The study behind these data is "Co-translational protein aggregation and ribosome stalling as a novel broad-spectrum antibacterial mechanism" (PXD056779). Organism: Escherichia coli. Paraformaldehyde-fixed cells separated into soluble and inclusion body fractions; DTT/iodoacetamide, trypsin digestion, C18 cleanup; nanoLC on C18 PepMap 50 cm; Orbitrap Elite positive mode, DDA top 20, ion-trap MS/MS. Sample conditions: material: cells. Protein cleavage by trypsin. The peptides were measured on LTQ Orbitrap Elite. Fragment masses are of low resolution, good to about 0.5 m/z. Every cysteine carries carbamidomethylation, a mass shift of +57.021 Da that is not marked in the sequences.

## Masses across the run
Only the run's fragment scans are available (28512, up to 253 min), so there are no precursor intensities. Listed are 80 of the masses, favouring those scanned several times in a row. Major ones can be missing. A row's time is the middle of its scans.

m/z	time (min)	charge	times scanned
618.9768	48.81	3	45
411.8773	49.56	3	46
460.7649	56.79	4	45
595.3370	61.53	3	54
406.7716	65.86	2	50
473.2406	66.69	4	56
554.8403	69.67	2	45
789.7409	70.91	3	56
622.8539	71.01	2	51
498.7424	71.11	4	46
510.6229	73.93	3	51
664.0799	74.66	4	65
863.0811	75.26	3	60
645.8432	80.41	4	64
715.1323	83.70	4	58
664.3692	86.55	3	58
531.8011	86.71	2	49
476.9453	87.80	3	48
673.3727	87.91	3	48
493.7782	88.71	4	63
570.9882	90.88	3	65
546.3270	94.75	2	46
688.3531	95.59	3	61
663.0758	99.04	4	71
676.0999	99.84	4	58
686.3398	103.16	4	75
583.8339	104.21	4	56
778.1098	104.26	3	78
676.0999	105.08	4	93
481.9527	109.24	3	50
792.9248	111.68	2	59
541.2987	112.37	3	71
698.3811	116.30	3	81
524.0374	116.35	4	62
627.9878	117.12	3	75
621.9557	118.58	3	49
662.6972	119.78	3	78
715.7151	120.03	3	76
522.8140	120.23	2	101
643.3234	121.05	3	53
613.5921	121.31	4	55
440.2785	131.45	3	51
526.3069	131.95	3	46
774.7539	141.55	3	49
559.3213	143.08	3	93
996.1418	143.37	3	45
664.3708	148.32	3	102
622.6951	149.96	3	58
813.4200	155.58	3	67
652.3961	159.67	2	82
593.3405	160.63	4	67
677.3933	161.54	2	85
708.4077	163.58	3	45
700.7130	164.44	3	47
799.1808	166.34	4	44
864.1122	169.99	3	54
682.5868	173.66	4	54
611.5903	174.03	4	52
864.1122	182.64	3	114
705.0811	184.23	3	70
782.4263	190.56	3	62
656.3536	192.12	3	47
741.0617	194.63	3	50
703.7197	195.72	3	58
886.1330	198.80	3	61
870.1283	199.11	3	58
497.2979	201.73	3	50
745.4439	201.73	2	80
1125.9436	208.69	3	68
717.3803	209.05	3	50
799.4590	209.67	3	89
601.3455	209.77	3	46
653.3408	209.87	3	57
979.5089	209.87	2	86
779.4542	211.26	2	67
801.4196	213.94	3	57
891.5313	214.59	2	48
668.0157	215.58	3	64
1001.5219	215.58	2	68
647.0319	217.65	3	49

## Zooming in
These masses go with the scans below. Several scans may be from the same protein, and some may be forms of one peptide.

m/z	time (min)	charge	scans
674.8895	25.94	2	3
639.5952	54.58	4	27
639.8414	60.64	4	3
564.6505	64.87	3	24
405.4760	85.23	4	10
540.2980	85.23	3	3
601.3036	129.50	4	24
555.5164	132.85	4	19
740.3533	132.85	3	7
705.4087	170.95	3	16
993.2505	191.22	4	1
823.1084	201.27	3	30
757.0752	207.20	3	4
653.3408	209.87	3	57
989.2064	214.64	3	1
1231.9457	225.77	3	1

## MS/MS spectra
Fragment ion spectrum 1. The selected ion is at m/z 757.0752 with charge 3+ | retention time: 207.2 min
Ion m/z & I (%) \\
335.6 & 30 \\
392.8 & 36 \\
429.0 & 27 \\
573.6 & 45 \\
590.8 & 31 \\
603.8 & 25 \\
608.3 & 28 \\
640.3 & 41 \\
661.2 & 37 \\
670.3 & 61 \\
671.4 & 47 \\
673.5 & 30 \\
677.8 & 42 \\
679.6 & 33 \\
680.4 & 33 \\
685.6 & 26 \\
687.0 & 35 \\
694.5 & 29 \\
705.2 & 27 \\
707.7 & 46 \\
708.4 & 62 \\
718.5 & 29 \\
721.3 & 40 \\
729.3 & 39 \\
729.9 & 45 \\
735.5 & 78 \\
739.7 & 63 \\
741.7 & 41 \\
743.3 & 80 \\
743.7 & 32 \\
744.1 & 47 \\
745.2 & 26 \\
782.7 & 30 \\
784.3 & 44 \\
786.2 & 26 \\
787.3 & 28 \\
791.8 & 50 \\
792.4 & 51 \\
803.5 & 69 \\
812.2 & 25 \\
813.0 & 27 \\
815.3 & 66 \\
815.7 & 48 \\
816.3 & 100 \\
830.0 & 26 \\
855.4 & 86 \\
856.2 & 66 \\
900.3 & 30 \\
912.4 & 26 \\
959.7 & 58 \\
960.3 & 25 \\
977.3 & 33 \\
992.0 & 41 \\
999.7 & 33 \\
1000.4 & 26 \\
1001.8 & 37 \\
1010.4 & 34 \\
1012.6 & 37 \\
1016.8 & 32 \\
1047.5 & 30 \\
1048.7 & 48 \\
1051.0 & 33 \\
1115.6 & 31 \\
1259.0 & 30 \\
Fragment matches: y6 at 670.3; y7 at 784.3; y8 at 855.4; y13^2+ at 741.7; y14^2+ at 815.3; y16^2+ at 900.3; b7 at 640.3; b8 at 787.3; b10 at 1000.4; b11 at 1115.6; b13^2+ at 708.4; b14^2+ at 743.3; b19^2+ at 1012.6
Best hit: GLIDAVAFGRDWIANPDLVAR (near certain, 99%)
From: N-ethylmaleimide reductase (nemA, P77258)

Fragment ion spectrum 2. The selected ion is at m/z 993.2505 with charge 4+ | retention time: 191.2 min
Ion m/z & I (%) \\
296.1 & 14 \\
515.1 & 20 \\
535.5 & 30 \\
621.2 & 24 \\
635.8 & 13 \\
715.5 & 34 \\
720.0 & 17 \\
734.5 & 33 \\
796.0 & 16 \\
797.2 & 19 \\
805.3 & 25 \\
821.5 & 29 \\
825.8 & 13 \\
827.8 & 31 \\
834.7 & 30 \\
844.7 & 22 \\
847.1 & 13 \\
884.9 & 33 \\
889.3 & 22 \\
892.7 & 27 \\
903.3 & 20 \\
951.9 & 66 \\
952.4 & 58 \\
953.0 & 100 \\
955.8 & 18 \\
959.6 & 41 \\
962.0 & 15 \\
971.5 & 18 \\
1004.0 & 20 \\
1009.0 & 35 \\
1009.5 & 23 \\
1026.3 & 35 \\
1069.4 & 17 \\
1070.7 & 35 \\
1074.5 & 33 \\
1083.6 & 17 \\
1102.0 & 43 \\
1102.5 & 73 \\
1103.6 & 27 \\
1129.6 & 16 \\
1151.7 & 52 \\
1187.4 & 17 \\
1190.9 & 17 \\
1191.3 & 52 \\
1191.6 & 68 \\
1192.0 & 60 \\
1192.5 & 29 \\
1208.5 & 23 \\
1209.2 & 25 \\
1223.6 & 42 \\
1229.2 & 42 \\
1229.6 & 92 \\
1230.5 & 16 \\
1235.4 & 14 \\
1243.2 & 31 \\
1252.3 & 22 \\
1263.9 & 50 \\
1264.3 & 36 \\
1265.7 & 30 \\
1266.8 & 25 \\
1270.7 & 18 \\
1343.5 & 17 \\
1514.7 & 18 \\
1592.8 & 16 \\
Fragment matches: y8 at 844.7; y10^2+ at 535.5; y12 at 1265.7; y17^2+ at 951.9; y18^2+ at 1009.0; y19^2+ at 1102.5; y20^2+ at 1151.7; y21^2+ at 1208.5; y29^3+ at 1129.6; y31^3+ at 1190.9; y32^3+ at 1229.2; b15^2+ at 884.9; b14^2+ or y22^3+ at 834.7; y15^2+ or b7 at 847.1; y12 M+1 at 1266.8
Best hit: WVDPSFDQSKYDSIVWNPITYYPVPKPSTQVGQK (very likely, 90%)
From: Uncharacterized lipoprotein YdcL (ydcL, P64452)

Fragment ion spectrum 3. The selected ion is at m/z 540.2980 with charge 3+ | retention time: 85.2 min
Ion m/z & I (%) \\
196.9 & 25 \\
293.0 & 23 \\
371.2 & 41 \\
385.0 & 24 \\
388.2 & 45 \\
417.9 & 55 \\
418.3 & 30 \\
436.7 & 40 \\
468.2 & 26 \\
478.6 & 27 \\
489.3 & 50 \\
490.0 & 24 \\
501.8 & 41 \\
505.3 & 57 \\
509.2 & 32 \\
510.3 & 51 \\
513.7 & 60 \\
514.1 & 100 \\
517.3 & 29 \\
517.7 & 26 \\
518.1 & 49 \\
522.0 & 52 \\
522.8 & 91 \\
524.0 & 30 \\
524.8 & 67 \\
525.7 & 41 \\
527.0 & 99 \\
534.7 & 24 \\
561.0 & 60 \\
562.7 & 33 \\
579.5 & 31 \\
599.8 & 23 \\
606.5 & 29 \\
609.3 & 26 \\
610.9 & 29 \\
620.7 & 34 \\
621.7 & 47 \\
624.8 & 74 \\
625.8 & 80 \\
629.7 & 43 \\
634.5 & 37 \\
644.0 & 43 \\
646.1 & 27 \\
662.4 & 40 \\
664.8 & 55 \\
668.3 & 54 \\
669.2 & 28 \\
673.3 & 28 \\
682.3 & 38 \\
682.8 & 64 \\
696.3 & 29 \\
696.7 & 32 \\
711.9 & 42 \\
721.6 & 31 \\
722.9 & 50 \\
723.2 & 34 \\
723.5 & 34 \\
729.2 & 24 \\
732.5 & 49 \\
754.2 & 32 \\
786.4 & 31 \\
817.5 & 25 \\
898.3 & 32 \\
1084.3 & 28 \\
Fragment matches: y3 at 388.2; y5 at 721.6; y6^2+ at 417.9; y8^2+ at 518.1; y10^2+ at 624.8; y11^2+ at 682.8; b3 at 371.2; b12^2+ at 722.9; y4-H2O at 517.3; y6-NH3 at 817.5; y11-H2O^2+ at 673.3
Best hit: VRDLTAEIWFGRR (near certain, 99%)
From: Xaa-Pro aminopeptidase (pepP, P15034)

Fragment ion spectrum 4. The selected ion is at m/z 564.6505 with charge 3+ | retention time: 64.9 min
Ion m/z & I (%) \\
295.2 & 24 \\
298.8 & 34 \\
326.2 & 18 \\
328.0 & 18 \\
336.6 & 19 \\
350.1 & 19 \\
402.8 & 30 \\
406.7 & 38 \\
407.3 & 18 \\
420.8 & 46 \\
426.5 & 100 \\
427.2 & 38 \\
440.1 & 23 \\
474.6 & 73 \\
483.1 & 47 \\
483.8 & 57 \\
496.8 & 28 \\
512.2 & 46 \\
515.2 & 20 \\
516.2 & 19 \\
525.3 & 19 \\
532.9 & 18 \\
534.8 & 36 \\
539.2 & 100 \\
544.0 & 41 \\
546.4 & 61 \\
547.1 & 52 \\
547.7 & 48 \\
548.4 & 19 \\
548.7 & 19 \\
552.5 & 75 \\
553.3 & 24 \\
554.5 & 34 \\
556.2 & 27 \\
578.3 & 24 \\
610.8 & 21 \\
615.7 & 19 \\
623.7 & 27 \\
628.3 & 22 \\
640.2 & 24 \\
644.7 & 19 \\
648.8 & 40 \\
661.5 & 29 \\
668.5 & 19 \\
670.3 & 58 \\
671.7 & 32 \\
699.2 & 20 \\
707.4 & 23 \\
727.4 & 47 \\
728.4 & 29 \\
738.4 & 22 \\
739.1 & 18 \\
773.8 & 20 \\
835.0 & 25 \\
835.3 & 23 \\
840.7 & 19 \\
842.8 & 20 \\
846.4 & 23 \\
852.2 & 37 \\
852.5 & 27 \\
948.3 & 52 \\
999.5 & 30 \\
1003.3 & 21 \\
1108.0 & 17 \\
Fragment matches: y6 at 578.3; y7 at 738.4; y8 at 852.5; y8^2+ at 426.5; y9^2+ at 483.1; y10^2+ at 532.9; b5 at 515.2; b6 at 628.3; b7 at 727.4; b8 at 840.7; b8^2+ at 420.8; b15^2+ at 773.8; b7 M+1 at 728.4
Best hit: SSKLVLVLNCGSSSLK (very likely, 90%)
From: Acetate kinase (ackA, P0A6A5)

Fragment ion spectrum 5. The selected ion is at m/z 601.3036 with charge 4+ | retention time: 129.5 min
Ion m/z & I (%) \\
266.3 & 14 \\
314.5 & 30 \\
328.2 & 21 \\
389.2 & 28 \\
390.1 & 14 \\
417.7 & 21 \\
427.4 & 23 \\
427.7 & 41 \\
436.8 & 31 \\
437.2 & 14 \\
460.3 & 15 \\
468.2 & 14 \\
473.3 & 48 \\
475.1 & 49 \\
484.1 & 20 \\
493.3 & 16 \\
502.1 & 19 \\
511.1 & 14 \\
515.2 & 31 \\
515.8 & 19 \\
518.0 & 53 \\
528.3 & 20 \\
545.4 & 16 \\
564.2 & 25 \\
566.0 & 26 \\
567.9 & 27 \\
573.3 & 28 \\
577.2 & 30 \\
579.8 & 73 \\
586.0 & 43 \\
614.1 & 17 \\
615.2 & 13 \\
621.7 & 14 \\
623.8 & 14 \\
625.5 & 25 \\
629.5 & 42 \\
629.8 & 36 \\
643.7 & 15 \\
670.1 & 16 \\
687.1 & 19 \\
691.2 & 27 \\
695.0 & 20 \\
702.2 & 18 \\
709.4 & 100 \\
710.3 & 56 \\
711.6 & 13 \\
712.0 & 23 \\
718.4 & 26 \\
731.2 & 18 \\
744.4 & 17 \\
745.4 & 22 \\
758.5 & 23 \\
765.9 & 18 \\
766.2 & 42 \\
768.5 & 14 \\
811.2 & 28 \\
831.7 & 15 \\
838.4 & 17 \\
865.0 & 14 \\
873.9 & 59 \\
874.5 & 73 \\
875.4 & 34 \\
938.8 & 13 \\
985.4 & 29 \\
Fragment matches: y3 at 389.2; y5 at 545.4; y7 at 744.4; y11^2+ at 579.8; y12^2+ at 629.5; y13^2+ at 709.4; y14^2+ at 766.2; y16^2+ at 873.9; b7^2+ at 436.8; b8 at 985.4; b8^2+ at 493.3; b9^2+ at 573.3; y5-NH3 at 528.3; b3-H2O at 328.2; y10^2+ or b13^3+ at 515.2
Best hit: HAHYFDTLCVEVADKAGVLTR (very likely, 90%)
From: Glycine dehydrogenase (decarboxylating) (gcvP, P33195)

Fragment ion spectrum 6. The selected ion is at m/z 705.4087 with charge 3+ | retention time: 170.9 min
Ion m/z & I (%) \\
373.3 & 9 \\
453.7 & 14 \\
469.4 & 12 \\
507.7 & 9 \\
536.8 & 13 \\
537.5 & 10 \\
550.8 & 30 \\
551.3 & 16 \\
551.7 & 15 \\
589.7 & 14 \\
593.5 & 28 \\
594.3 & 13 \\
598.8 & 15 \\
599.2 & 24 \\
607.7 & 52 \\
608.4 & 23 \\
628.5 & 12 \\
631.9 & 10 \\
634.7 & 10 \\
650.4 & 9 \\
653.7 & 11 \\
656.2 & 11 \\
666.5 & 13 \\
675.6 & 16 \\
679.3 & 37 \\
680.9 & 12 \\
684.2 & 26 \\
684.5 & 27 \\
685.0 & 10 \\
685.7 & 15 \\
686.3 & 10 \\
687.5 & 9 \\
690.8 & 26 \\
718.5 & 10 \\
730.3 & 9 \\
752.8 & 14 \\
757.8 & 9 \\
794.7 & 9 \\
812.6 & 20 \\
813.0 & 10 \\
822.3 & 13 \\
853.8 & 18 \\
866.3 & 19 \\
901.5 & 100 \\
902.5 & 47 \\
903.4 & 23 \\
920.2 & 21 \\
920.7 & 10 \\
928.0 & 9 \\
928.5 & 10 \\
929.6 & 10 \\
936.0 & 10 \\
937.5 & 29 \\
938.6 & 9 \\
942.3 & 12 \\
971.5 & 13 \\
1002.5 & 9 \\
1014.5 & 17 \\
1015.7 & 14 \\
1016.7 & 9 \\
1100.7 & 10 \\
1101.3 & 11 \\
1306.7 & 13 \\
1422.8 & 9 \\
Fragment matches: y3 at 373.3; y8 at 901.5; y9 at 1014.5; y9^2+ at 507.7; y10^2+ at 589.7; y11 at 1306.7; y11^2+ at 653.7; b8 at 937.5; b8^2+ at 469.4; b9 at 1100.7; b9^2+ at 550.8; b10^2+ at 607.7; b16^2+ at 928.0; y8 M+1 at 902.5; b8 M+1 at 938.6
Best hit: LNKEPIIEYLN[+0.9840]SNIVLLK (toss-up, 40%); LNKEPIIEYLNSN[+0.9840]IVLLK (toss-up, 40%)
From: Aconitate hydratase B (acnB, P36683), if the peptide is right

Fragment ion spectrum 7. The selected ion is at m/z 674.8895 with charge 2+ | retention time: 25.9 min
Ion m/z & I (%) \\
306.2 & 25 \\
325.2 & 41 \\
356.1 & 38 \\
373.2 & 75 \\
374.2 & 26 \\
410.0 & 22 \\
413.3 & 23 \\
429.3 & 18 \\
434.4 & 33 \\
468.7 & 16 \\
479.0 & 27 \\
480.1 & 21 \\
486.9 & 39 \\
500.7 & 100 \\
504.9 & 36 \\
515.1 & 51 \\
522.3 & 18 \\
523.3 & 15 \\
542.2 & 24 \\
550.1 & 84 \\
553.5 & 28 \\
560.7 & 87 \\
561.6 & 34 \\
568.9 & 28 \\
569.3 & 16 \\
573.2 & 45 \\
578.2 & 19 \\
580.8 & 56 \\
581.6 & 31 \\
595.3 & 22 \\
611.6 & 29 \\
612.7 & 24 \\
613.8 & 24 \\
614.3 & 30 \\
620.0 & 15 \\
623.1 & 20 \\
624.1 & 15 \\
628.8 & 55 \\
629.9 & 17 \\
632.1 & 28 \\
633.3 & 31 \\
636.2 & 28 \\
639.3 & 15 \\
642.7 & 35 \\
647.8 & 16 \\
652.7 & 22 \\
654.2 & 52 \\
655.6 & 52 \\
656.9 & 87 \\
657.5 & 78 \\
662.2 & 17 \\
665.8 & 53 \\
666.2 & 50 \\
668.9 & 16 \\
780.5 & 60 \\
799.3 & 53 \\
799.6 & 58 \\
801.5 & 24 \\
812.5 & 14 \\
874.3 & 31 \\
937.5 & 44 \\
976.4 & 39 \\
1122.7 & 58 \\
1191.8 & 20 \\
Fragment matches: y3 at 373.2; y5 at 614.3; y7 at 799.6; y8^2+ at 468.7; y10 at 1122.7; b4 at 413.3; b5 at 550.1; b9 at 976.4; a5 at 522.3; p-H2O^2+ at 665.8; y3 M+1 at 374.2
Best hit: LLDAHKGQLPTR (very likely, 90%)
From: Aconitate hydratase B (acnB, P36683)

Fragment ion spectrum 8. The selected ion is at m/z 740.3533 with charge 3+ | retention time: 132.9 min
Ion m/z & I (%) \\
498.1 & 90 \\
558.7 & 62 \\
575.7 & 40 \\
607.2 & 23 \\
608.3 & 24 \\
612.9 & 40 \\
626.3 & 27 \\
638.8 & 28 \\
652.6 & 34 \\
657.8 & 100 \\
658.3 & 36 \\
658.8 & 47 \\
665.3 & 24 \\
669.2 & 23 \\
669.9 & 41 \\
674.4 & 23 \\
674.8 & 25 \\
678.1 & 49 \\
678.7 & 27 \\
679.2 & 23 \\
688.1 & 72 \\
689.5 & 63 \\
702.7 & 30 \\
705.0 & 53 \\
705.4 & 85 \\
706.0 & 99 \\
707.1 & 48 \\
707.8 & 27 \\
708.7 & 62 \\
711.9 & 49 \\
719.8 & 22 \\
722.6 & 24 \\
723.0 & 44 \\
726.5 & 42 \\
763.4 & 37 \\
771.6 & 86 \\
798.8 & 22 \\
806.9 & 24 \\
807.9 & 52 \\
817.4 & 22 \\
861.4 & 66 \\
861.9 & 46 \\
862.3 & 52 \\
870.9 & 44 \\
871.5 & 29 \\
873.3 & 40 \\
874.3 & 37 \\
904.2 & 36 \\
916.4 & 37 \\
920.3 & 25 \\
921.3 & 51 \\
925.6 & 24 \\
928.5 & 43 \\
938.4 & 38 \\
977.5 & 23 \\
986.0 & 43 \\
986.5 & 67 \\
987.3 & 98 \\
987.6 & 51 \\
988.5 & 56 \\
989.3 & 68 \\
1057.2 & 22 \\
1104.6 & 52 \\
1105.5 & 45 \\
Fragment matches: y3 at 498.1; y6 at 873.3; y7 at 987.3; y10^2+ at 658.3; y11^2+ at 723.0; y12^2+ at 771.6; y13^2+ at 806.9; y14^2+ at 870.9; y15^2+ at 928.5; y16^2+ at 986.0; b5 at 607.2; b6 at 678.1; b15^2+ at 861.4
Best hit: TFDDKAPETVKNFLDYCR (near certain, 99%)
From: Peptidyl-prolyl cis-trans isomerase B (ppiB, P23869)

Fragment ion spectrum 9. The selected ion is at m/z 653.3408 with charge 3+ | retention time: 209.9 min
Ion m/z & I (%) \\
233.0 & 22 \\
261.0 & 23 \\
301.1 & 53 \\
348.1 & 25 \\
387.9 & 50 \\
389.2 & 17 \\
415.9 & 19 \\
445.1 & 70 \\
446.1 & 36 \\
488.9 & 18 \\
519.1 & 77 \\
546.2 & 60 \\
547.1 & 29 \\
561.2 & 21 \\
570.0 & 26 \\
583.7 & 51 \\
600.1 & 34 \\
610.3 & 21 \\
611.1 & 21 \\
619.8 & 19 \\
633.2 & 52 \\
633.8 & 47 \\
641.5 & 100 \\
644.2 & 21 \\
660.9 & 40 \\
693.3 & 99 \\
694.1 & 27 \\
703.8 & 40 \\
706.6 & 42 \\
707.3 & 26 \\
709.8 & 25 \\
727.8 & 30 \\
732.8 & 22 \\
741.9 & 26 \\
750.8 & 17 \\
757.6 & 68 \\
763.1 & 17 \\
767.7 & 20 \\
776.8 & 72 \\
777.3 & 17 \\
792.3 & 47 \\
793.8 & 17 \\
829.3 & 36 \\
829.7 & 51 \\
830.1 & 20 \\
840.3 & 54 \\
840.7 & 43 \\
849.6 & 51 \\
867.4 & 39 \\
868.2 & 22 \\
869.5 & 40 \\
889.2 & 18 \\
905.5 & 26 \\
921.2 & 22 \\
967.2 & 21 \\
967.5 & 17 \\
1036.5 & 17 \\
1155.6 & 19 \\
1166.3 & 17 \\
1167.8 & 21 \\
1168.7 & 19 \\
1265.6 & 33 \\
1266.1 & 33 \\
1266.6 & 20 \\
Fragment matches: y3 at 301.1; y5 at 445.1; y6 at 546.2; y7 at 693.3; y8 at 792.3; y12^2+ at 619.8; y14^2+ at 741.9; y16^2+ at 849.6; b2 at 261.0; b3 at 348.1; b7 at 867.4; b9^2+ at 519.1; b10^2+ at 583.7; b11 at 1265.6; b11^2+ at 633.2; b12^2+ at 706.6; b13^2+ at 757.6; b15^2+ at 829.7; y14-H2O^2+ at 732.8; b14-H2O^2+ at 776.8; a2 at 233.0; y6 M+1 at 547.1; y7 M+1 at 694.1
Best hit: FLSQPFFVAEVFTGSPGK (near certain, 99%)
From: ATP synthase subunit beta (atpD, P0ABB6)

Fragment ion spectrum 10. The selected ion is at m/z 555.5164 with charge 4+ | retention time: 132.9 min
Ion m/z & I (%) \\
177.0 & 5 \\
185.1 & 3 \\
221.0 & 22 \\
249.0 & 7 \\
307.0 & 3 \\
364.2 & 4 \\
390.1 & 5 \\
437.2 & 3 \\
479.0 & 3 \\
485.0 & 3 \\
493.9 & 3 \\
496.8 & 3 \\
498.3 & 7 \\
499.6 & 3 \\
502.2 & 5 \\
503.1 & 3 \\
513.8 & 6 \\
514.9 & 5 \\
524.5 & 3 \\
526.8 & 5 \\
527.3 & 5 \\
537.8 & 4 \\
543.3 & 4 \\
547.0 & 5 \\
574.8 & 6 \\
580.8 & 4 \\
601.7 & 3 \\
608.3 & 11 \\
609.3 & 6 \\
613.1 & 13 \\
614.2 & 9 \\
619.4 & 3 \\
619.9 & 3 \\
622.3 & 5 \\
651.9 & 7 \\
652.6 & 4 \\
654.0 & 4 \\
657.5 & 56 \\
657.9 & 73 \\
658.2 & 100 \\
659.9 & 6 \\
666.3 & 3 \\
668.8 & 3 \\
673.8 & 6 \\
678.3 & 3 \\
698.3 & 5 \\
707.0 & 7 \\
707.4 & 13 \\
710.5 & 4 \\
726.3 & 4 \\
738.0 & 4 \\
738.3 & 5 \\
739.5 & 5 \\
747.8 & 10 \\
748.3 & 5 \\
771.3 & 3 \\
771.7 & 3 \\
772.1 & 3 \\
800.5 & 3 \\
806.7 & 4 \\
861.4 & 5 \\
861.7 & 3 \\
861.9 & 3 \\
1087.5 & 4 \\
The same neutral mass as scan 8, in a different charge state and at about the same time. The peaks in common include scan 8's b6, b15^2+, y10^2+ and y12^2+.
Fragment matches: y4 at 613.1; y5 at 726.3; y10^2+ at 658.2; y12^2+ at 771.3; b2 at 249.0; b3 at 364.2; b4 at 479.0; b6 at 678.3; b12^2+ at 673.8; b13^2+ at 747.8; b15^2+ at 861.4; a2 at 221.0
Best hit: TFDDKAPETVKNFLDYCR (near certain, 99%)
From: Peptidyl-prolyl cis-trans isomerase B (ppiB, P23869)

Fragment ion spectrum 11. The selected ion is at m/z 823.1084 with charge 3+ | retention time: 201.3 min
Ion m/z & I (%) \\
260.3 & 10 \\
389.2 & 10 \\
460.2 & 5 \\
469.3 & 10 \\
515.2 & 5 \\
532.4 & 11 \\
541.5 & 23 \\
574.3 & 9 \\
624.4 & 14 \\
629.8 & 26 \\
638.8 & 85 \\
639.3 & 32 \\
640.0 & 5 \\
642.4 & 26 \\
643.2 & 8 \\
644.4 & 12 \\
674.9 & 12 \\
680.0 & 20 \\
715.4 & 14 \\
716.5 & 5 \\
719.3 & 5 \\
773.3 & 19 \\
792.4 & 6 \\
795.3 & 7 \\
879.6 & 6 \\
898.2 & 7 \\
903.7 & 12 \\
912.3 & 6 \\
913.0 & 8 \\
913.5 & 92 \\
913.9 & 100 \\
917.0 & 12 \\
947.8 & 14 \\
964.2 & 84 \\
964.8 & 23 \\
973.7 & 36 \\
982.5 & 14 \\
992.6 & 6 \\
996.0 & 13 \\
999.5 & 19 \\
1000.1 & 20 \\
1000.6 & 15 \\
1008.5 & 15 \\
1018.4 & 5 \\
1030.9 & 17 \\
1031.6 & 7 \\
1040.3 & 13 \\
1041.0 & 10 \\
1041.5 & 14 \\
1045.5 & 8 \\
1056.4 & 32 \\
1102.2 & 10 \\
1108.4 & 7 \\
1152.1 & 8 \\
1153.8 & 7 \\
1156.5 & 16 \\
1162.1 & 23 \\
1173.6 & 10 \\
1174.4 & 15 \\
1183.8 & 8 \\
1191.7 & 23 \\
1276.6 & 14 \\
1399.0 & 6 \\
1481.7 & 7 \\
Fragment matches: y2 at 260.3; y3 at 389.2; y4 at 460.2; y6 at 644.4; y7 at 715.4; y10 at 1108.4; y12 at 1276.6; y12^2+ at 638.8; y18^2+ at 913.9; y19^2+ at 964.2; y20^2+ at 999.5; y21^2+ at 1056.4; b5 at 541.5; b6 at 642.4; b10^2+ at 532.4; b12 at 1191.7; b16^2+ at 795.3; b21^2+ at 1040.3; b6-H2O at 624.4; b10-H2O at 1045.5; b12-H2O at 1173.6; b18-H2O^2+ at 903.7; b23-H2O^2+ at 1152.1; y7 M+1 at 716.5
Best hit: DIQLATPPQVGAPATEYAALAELK (near certain, 99%)
From: Glycine dehydrogenase (decarboxylating) (gcvP, P33195)

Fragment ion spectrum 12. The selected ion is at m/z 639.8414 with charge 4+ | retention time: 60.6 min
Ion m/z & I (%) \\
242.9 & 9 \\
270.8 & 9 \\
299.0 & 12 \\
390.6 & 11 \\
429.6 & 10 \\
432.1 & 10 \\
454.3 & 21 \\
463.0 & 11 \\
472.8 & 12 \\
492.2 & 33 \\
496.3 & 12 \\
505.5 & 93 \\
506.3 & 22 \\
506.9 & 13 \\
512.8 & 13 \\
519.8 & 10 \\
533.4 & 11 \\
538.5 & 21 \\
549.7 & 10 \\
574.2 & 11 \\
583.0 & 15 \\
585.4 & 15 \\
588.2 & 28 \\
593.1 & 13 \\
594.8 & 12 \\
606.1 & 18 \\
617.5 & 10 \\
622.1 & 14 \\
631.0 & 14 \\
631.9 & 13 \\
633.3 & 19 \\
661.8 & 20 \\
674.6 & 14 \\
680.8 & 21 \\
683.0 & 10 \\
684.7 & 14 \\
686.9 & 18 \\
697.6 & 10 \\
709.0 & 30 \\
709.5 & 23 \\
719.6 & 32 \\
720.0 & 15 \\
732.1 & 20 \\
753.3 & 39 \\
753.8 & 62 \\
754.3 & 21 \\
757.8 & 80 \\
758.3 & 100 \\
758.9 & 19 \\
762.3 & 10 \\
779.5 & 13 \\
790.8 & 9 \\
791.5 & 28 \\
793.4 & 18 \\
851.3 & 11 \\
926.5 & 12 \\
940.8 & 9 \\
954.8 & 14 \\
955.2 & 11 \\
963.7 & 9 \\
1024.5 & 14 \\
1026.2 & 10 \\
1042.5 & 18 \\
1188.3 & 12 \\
Fragment matches: y4 at 432.1; y5 at 533.4; y7 at 779.5; y13^2+ at 709.5; y14^2+ at 758.3; y14^3+ at 505.5; y16^2+ at 851.3; y20^3+ at 719.6; y21^3+ at 753.8; b10 at 1042.5; b9-NH3 at 926.5; b10-H2O at 1024.5
Best hit: ANITVN[+0.9840]KNSVPNDPKSPFVTSGIR (toss-up, 40%); ANITVNKN[+0.9840]SVPNDPKSPFVTSGIR (long shot, 30%); AN[+0.9840]ITVNKNSVPNDPKSPFVTSGIR (long shot, 20%)
From: Serine hydroxymethyltransferase (glyA, Q8XA55)

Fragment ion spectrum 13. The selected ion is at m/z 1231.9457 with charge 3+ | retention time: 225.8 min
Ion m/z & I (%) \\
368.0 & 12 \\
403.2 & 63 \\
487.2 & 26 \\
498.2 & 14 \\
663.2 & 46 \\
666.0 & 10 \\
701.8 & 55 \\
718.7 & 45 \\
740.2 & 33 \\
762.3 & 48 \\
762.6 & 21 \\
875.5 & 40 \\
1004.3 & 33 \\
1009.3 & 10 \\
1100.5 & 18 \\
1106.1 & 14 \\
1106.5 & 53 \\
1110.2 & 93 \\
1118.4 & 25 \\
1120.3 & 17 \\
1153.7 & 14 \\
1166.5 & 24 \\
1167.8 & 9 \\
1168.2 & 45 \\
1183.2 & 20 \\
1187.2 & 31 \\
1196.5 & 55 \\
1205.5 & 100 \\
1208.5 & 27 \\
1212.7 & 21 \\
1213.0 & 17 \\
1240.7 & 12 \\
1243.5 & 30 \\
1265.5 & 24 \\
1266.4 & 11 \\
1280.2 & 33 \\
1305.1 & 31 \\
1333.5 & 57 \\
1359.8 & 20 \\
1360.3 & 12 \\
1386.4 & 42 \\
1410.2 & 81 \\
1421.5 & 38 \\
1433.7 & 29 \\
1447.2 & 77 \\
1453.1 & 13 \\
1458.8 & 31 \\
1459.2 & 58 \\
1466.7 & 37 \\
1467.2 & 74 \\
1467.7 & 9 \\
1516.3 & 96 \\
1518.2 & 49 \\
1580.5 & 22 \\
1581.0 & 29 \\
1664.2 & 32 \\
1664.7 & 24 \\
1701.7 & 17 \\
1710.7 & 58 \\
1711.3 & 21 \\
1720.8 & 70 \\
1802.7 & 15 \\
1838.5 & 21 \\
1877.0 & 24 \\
Fragment matches: y3 at 403.2; y5 at 663.2; y6 at 762.3; y7 at 875.5; y8 at 1004.3; y11 at 1359.8; y18^2+ at 1120.3; y23^2+ at 1421.5; y27^2+ at 1664.2; y27^3+ at 1110.2; b7 at 740.2; b11 at 1212.7; b16 at 1877.0; b20^2+ at 1168.2; b24^2+ at 1410.2; b25^2+ at 1466.7; b26^2+ at 1516.3; b27^2+ at 1581.0; b29^2+ at 1710.7; y9-NH3 at 1100.5; b22-H2O^2+ at 1280.2; y14-NH3 or b29-H2O^2+ at 1701.7
Best hit: [-17.0265]-QVGVPYIIVFLNKCDM[+15.9949]VDDEELLELVEMEVR (very likely, 90%)
From: Elongation factor Tu (tufA, P0A6N3)

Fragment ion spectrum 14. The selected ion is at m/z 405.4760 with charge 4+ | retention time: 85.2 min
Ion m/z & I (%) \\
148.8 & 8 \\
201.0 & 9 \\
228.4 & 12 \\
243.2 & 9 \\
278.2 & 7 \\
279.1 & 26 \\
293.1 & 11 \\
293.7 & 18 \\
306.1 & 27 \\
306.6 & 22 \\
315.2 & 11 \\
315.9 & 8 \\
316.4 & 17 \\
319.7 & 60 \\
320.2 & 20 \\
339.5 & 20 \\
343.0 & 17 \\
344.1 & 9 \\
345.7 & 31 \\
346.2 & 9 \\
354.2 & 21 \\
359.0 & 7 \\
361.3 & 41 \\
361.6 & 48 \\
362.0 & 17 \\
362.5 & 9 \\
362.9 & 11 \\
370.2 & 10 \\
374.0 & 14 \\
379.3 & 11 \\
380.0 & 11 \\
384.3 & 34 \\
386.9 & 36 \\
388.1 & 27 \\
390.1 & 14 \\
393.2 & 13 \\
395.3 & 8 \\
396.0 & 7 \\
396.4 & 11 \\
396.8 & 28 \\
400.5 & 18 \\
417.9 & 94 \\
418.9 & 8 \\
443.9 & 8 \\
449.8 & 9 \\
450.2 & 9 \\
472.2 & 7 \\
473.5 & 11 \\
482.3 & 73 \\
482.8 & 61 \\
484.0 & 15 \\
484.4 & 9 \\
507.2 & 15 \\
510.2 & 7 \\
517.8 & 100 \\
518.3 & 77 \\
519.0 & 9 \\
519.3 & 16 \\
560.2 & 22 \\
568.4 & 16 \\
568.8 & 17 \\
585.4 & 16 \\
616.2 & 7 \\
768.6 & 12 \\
Fragment matches: y5^2+ at 361.3; y6^2+ at 417.9; y7^2+ at 482.3; y8^2+ at 517.8; y8^3+ at 345.7; b4 at 484.4; b5 at 585.4; b5^2+ at 293.1; b7^2+ at 393.2; b8^2+ at 449.8; y3-H2O at 370.2; b3-NH3 at 354.2; b6-H2O^2+ at 319.7; b7-H2O^2+ at 384.3; y9^2+ or b5-NH3 at 568.4
Best hit: VRDLTAEIWFGRR (near certain, 99%)
From: Xaa-Pro aminopeptidase (pepP, P15034)

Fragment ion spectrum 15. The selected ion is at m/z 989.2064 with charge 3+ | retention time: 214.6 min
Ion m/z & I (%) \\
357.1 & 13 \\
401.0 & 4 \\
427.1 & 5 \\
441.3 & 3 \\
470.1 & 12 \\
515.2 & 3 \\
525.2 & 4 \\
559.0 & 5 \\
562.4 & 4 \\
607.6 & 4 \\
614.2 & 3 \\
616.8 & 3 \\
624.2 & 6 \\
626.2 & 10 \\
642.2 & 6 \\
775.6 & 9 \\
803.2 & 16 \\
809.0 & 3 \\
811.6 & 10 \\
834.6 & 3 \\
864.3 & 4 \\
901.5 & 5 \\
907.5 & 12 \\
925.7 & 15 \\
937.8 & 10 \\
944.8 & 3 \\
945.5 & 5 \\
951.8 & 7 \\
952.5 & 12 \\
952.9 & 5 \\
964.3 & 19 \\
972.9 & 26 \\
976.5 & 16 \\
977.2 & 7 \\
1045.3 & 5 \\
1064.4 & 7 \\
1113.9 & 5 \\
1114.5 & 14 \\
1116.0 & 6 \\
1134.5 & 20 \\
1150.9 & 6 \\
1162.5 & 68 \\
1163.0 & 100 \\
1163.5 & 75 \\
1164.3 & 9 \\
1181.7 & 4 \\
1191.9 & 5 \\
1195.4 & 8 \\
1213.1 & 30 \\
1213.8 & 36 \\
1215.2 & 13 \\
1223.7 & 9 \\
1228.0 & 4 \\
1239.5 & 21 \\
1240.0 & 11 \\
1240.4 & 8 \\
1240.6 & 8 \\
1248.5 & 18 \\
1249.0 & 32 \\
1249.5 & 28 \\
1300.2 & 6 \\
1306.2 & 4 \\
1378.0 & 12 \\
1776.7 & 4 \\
Relative to scan 11, this peptide measures about 498.29 Da heavier. The peaks in common include that scan's b6. Moved by the same mass, divided by the ion's charge: that scan's y7 to 1213.8 (y12 here), y18^2+ to 1163.0 (y23^2+ here), y19^2+ to 1213.1 (y24^2+ here), y20^2+ to 1249.0 (y25^2+ here).
Fragment matches: y12 at 1213.8; y19^2+ at 952.5; y22^2+ at 1114.5; y23^2+ at 1163.0; y23^3+ at 775.6; y24^2+ at 1213.1; y25^2+ at 1249.0; b3 at 357.1; b4 at 470.1; b6 at 642.2; b9 at 964.3; y25-H2O^2+ at 1239.5; b6-H2O at 624.2; b10-H2O at 1045.3; a6 at 614.2; a12 at 1163.5
Best hit: DIQLATPPQVGAPATEYAALAELKAIASR (very likely, 90%)
From: Glycine dehydrogenase (decarboxylating) (gcvP, P33195)

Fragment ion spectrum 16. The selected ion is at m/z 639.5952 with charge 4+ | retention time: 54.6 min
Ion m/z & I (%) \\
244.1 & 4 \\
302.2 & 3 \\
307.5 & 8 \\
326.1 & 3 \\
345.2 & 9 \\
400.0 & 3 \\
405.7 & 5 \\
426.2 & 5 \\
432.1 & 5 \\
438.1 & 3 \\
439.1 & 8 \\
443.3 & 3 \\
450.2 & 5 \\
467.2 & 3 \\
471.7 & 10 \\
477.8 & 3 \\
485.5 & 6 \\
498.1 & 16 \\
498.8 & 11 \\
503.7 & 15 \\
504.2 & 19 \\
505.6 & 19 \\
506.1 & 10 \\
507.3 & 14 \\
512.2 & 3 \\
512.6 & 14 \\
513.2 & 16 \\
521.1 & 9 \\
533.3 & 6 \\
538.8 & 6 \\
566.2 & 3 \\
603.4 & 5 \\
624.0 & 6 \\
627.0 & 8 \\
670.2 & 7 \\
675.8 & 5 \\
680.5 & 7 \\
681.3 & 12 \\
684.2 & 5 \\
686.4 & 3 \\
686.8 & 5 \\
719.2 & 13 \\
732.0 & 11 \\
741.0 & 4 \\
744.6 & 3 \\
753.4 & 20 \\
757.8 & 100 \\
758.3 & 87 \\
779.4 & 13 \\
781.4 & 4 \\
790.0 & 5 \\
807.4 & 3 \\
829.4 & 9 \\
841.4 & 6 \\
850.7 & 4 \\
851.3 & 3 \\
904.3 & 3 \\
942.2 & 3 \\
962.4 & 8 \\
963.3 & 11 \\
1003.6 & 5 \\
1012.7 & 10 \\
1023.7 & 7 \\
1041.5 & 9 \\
Fragment matches: y3 at 345.2; y4 at 432.1; y5 at 533.3; y7 at 779.4; y9 at 963.3; y14^2+ at 757.8; y14^3+ at 505.6; y15^2+ at 807.4; y21^3+ at 753.4; b9^2+ at 471.7; b10 at 1041.5; b10^2+ at 521.1; b12^2+ at 627.0; b18^2+ at 962.4
Best hit: ANITVNKNSVPNDPKSPFVTSGIR (near certain, 99%)
From: Serine hydroxymethyltransferase (glyA, Q8XA55)

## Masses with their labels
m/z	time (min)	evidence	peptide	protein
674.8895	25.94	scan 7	LLDAHKGQLPTR	acnB
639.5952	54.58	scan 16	ANITVNKNSVPNDPKSPFVTSGIR	glyA
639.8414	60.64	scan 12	ANITVN[+0.9840]KNSVPNDPKSPFVTSGIR (site uncertain)	glyA
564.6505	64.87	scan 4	SSKLVLVLNCGSSSLK	ackA
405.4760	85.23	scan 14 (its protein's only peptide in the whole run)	VRDLTAEIWFGRR	pepP (rests on one peptide)
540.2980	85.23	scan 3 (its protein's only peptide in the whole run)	VRDLTAEIWFGRR	pepP (rests on one peptide)
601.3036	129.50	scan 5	HAHYFDTLCVEVADKAGVLTR	gcvP
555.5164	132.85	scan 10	TFDDKAPETVKNFLDYCR	ppiB
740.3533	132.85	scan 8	TFDDKAPETVKNFLDYCR	ppiB
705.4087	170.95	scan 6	LNKEPIIEYLN[+0.9840]SNIVLLK (only a guess)	acnB, if the peptide is right
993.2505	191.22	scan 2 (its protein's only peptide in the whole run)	WVDPSFDQSKYDSIVWNPITYYPVPKPSTQVGQK	ydcL (rests on one peptide)
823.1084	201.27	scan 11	DIQLATPPQVGAPATEYAALAELK	gcvP
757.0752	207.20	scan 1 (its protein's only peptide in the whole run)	GLIDAVAFGRDWIANPDLVAR	nemA (rests on one peptide)
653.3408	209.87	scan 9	FLSQPFFVAEVFTGSPGK	atpD
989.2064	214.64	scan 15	DIQLATPPQVGAPATEYAALAELKAIASR	gcvP
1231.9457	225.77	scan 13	[-17.0265]-QVGVPYIIVFLNKCDM[+15.9949]VDDEELLELVEMEVR	tufA

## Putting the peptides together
- Scans 5, 11 and 15: 3 peptides of Glycine dehydrogenase (decarboxylating) (gcvP, P33195). These scans cover residues 49-77 and 384-404 of its 957 residues.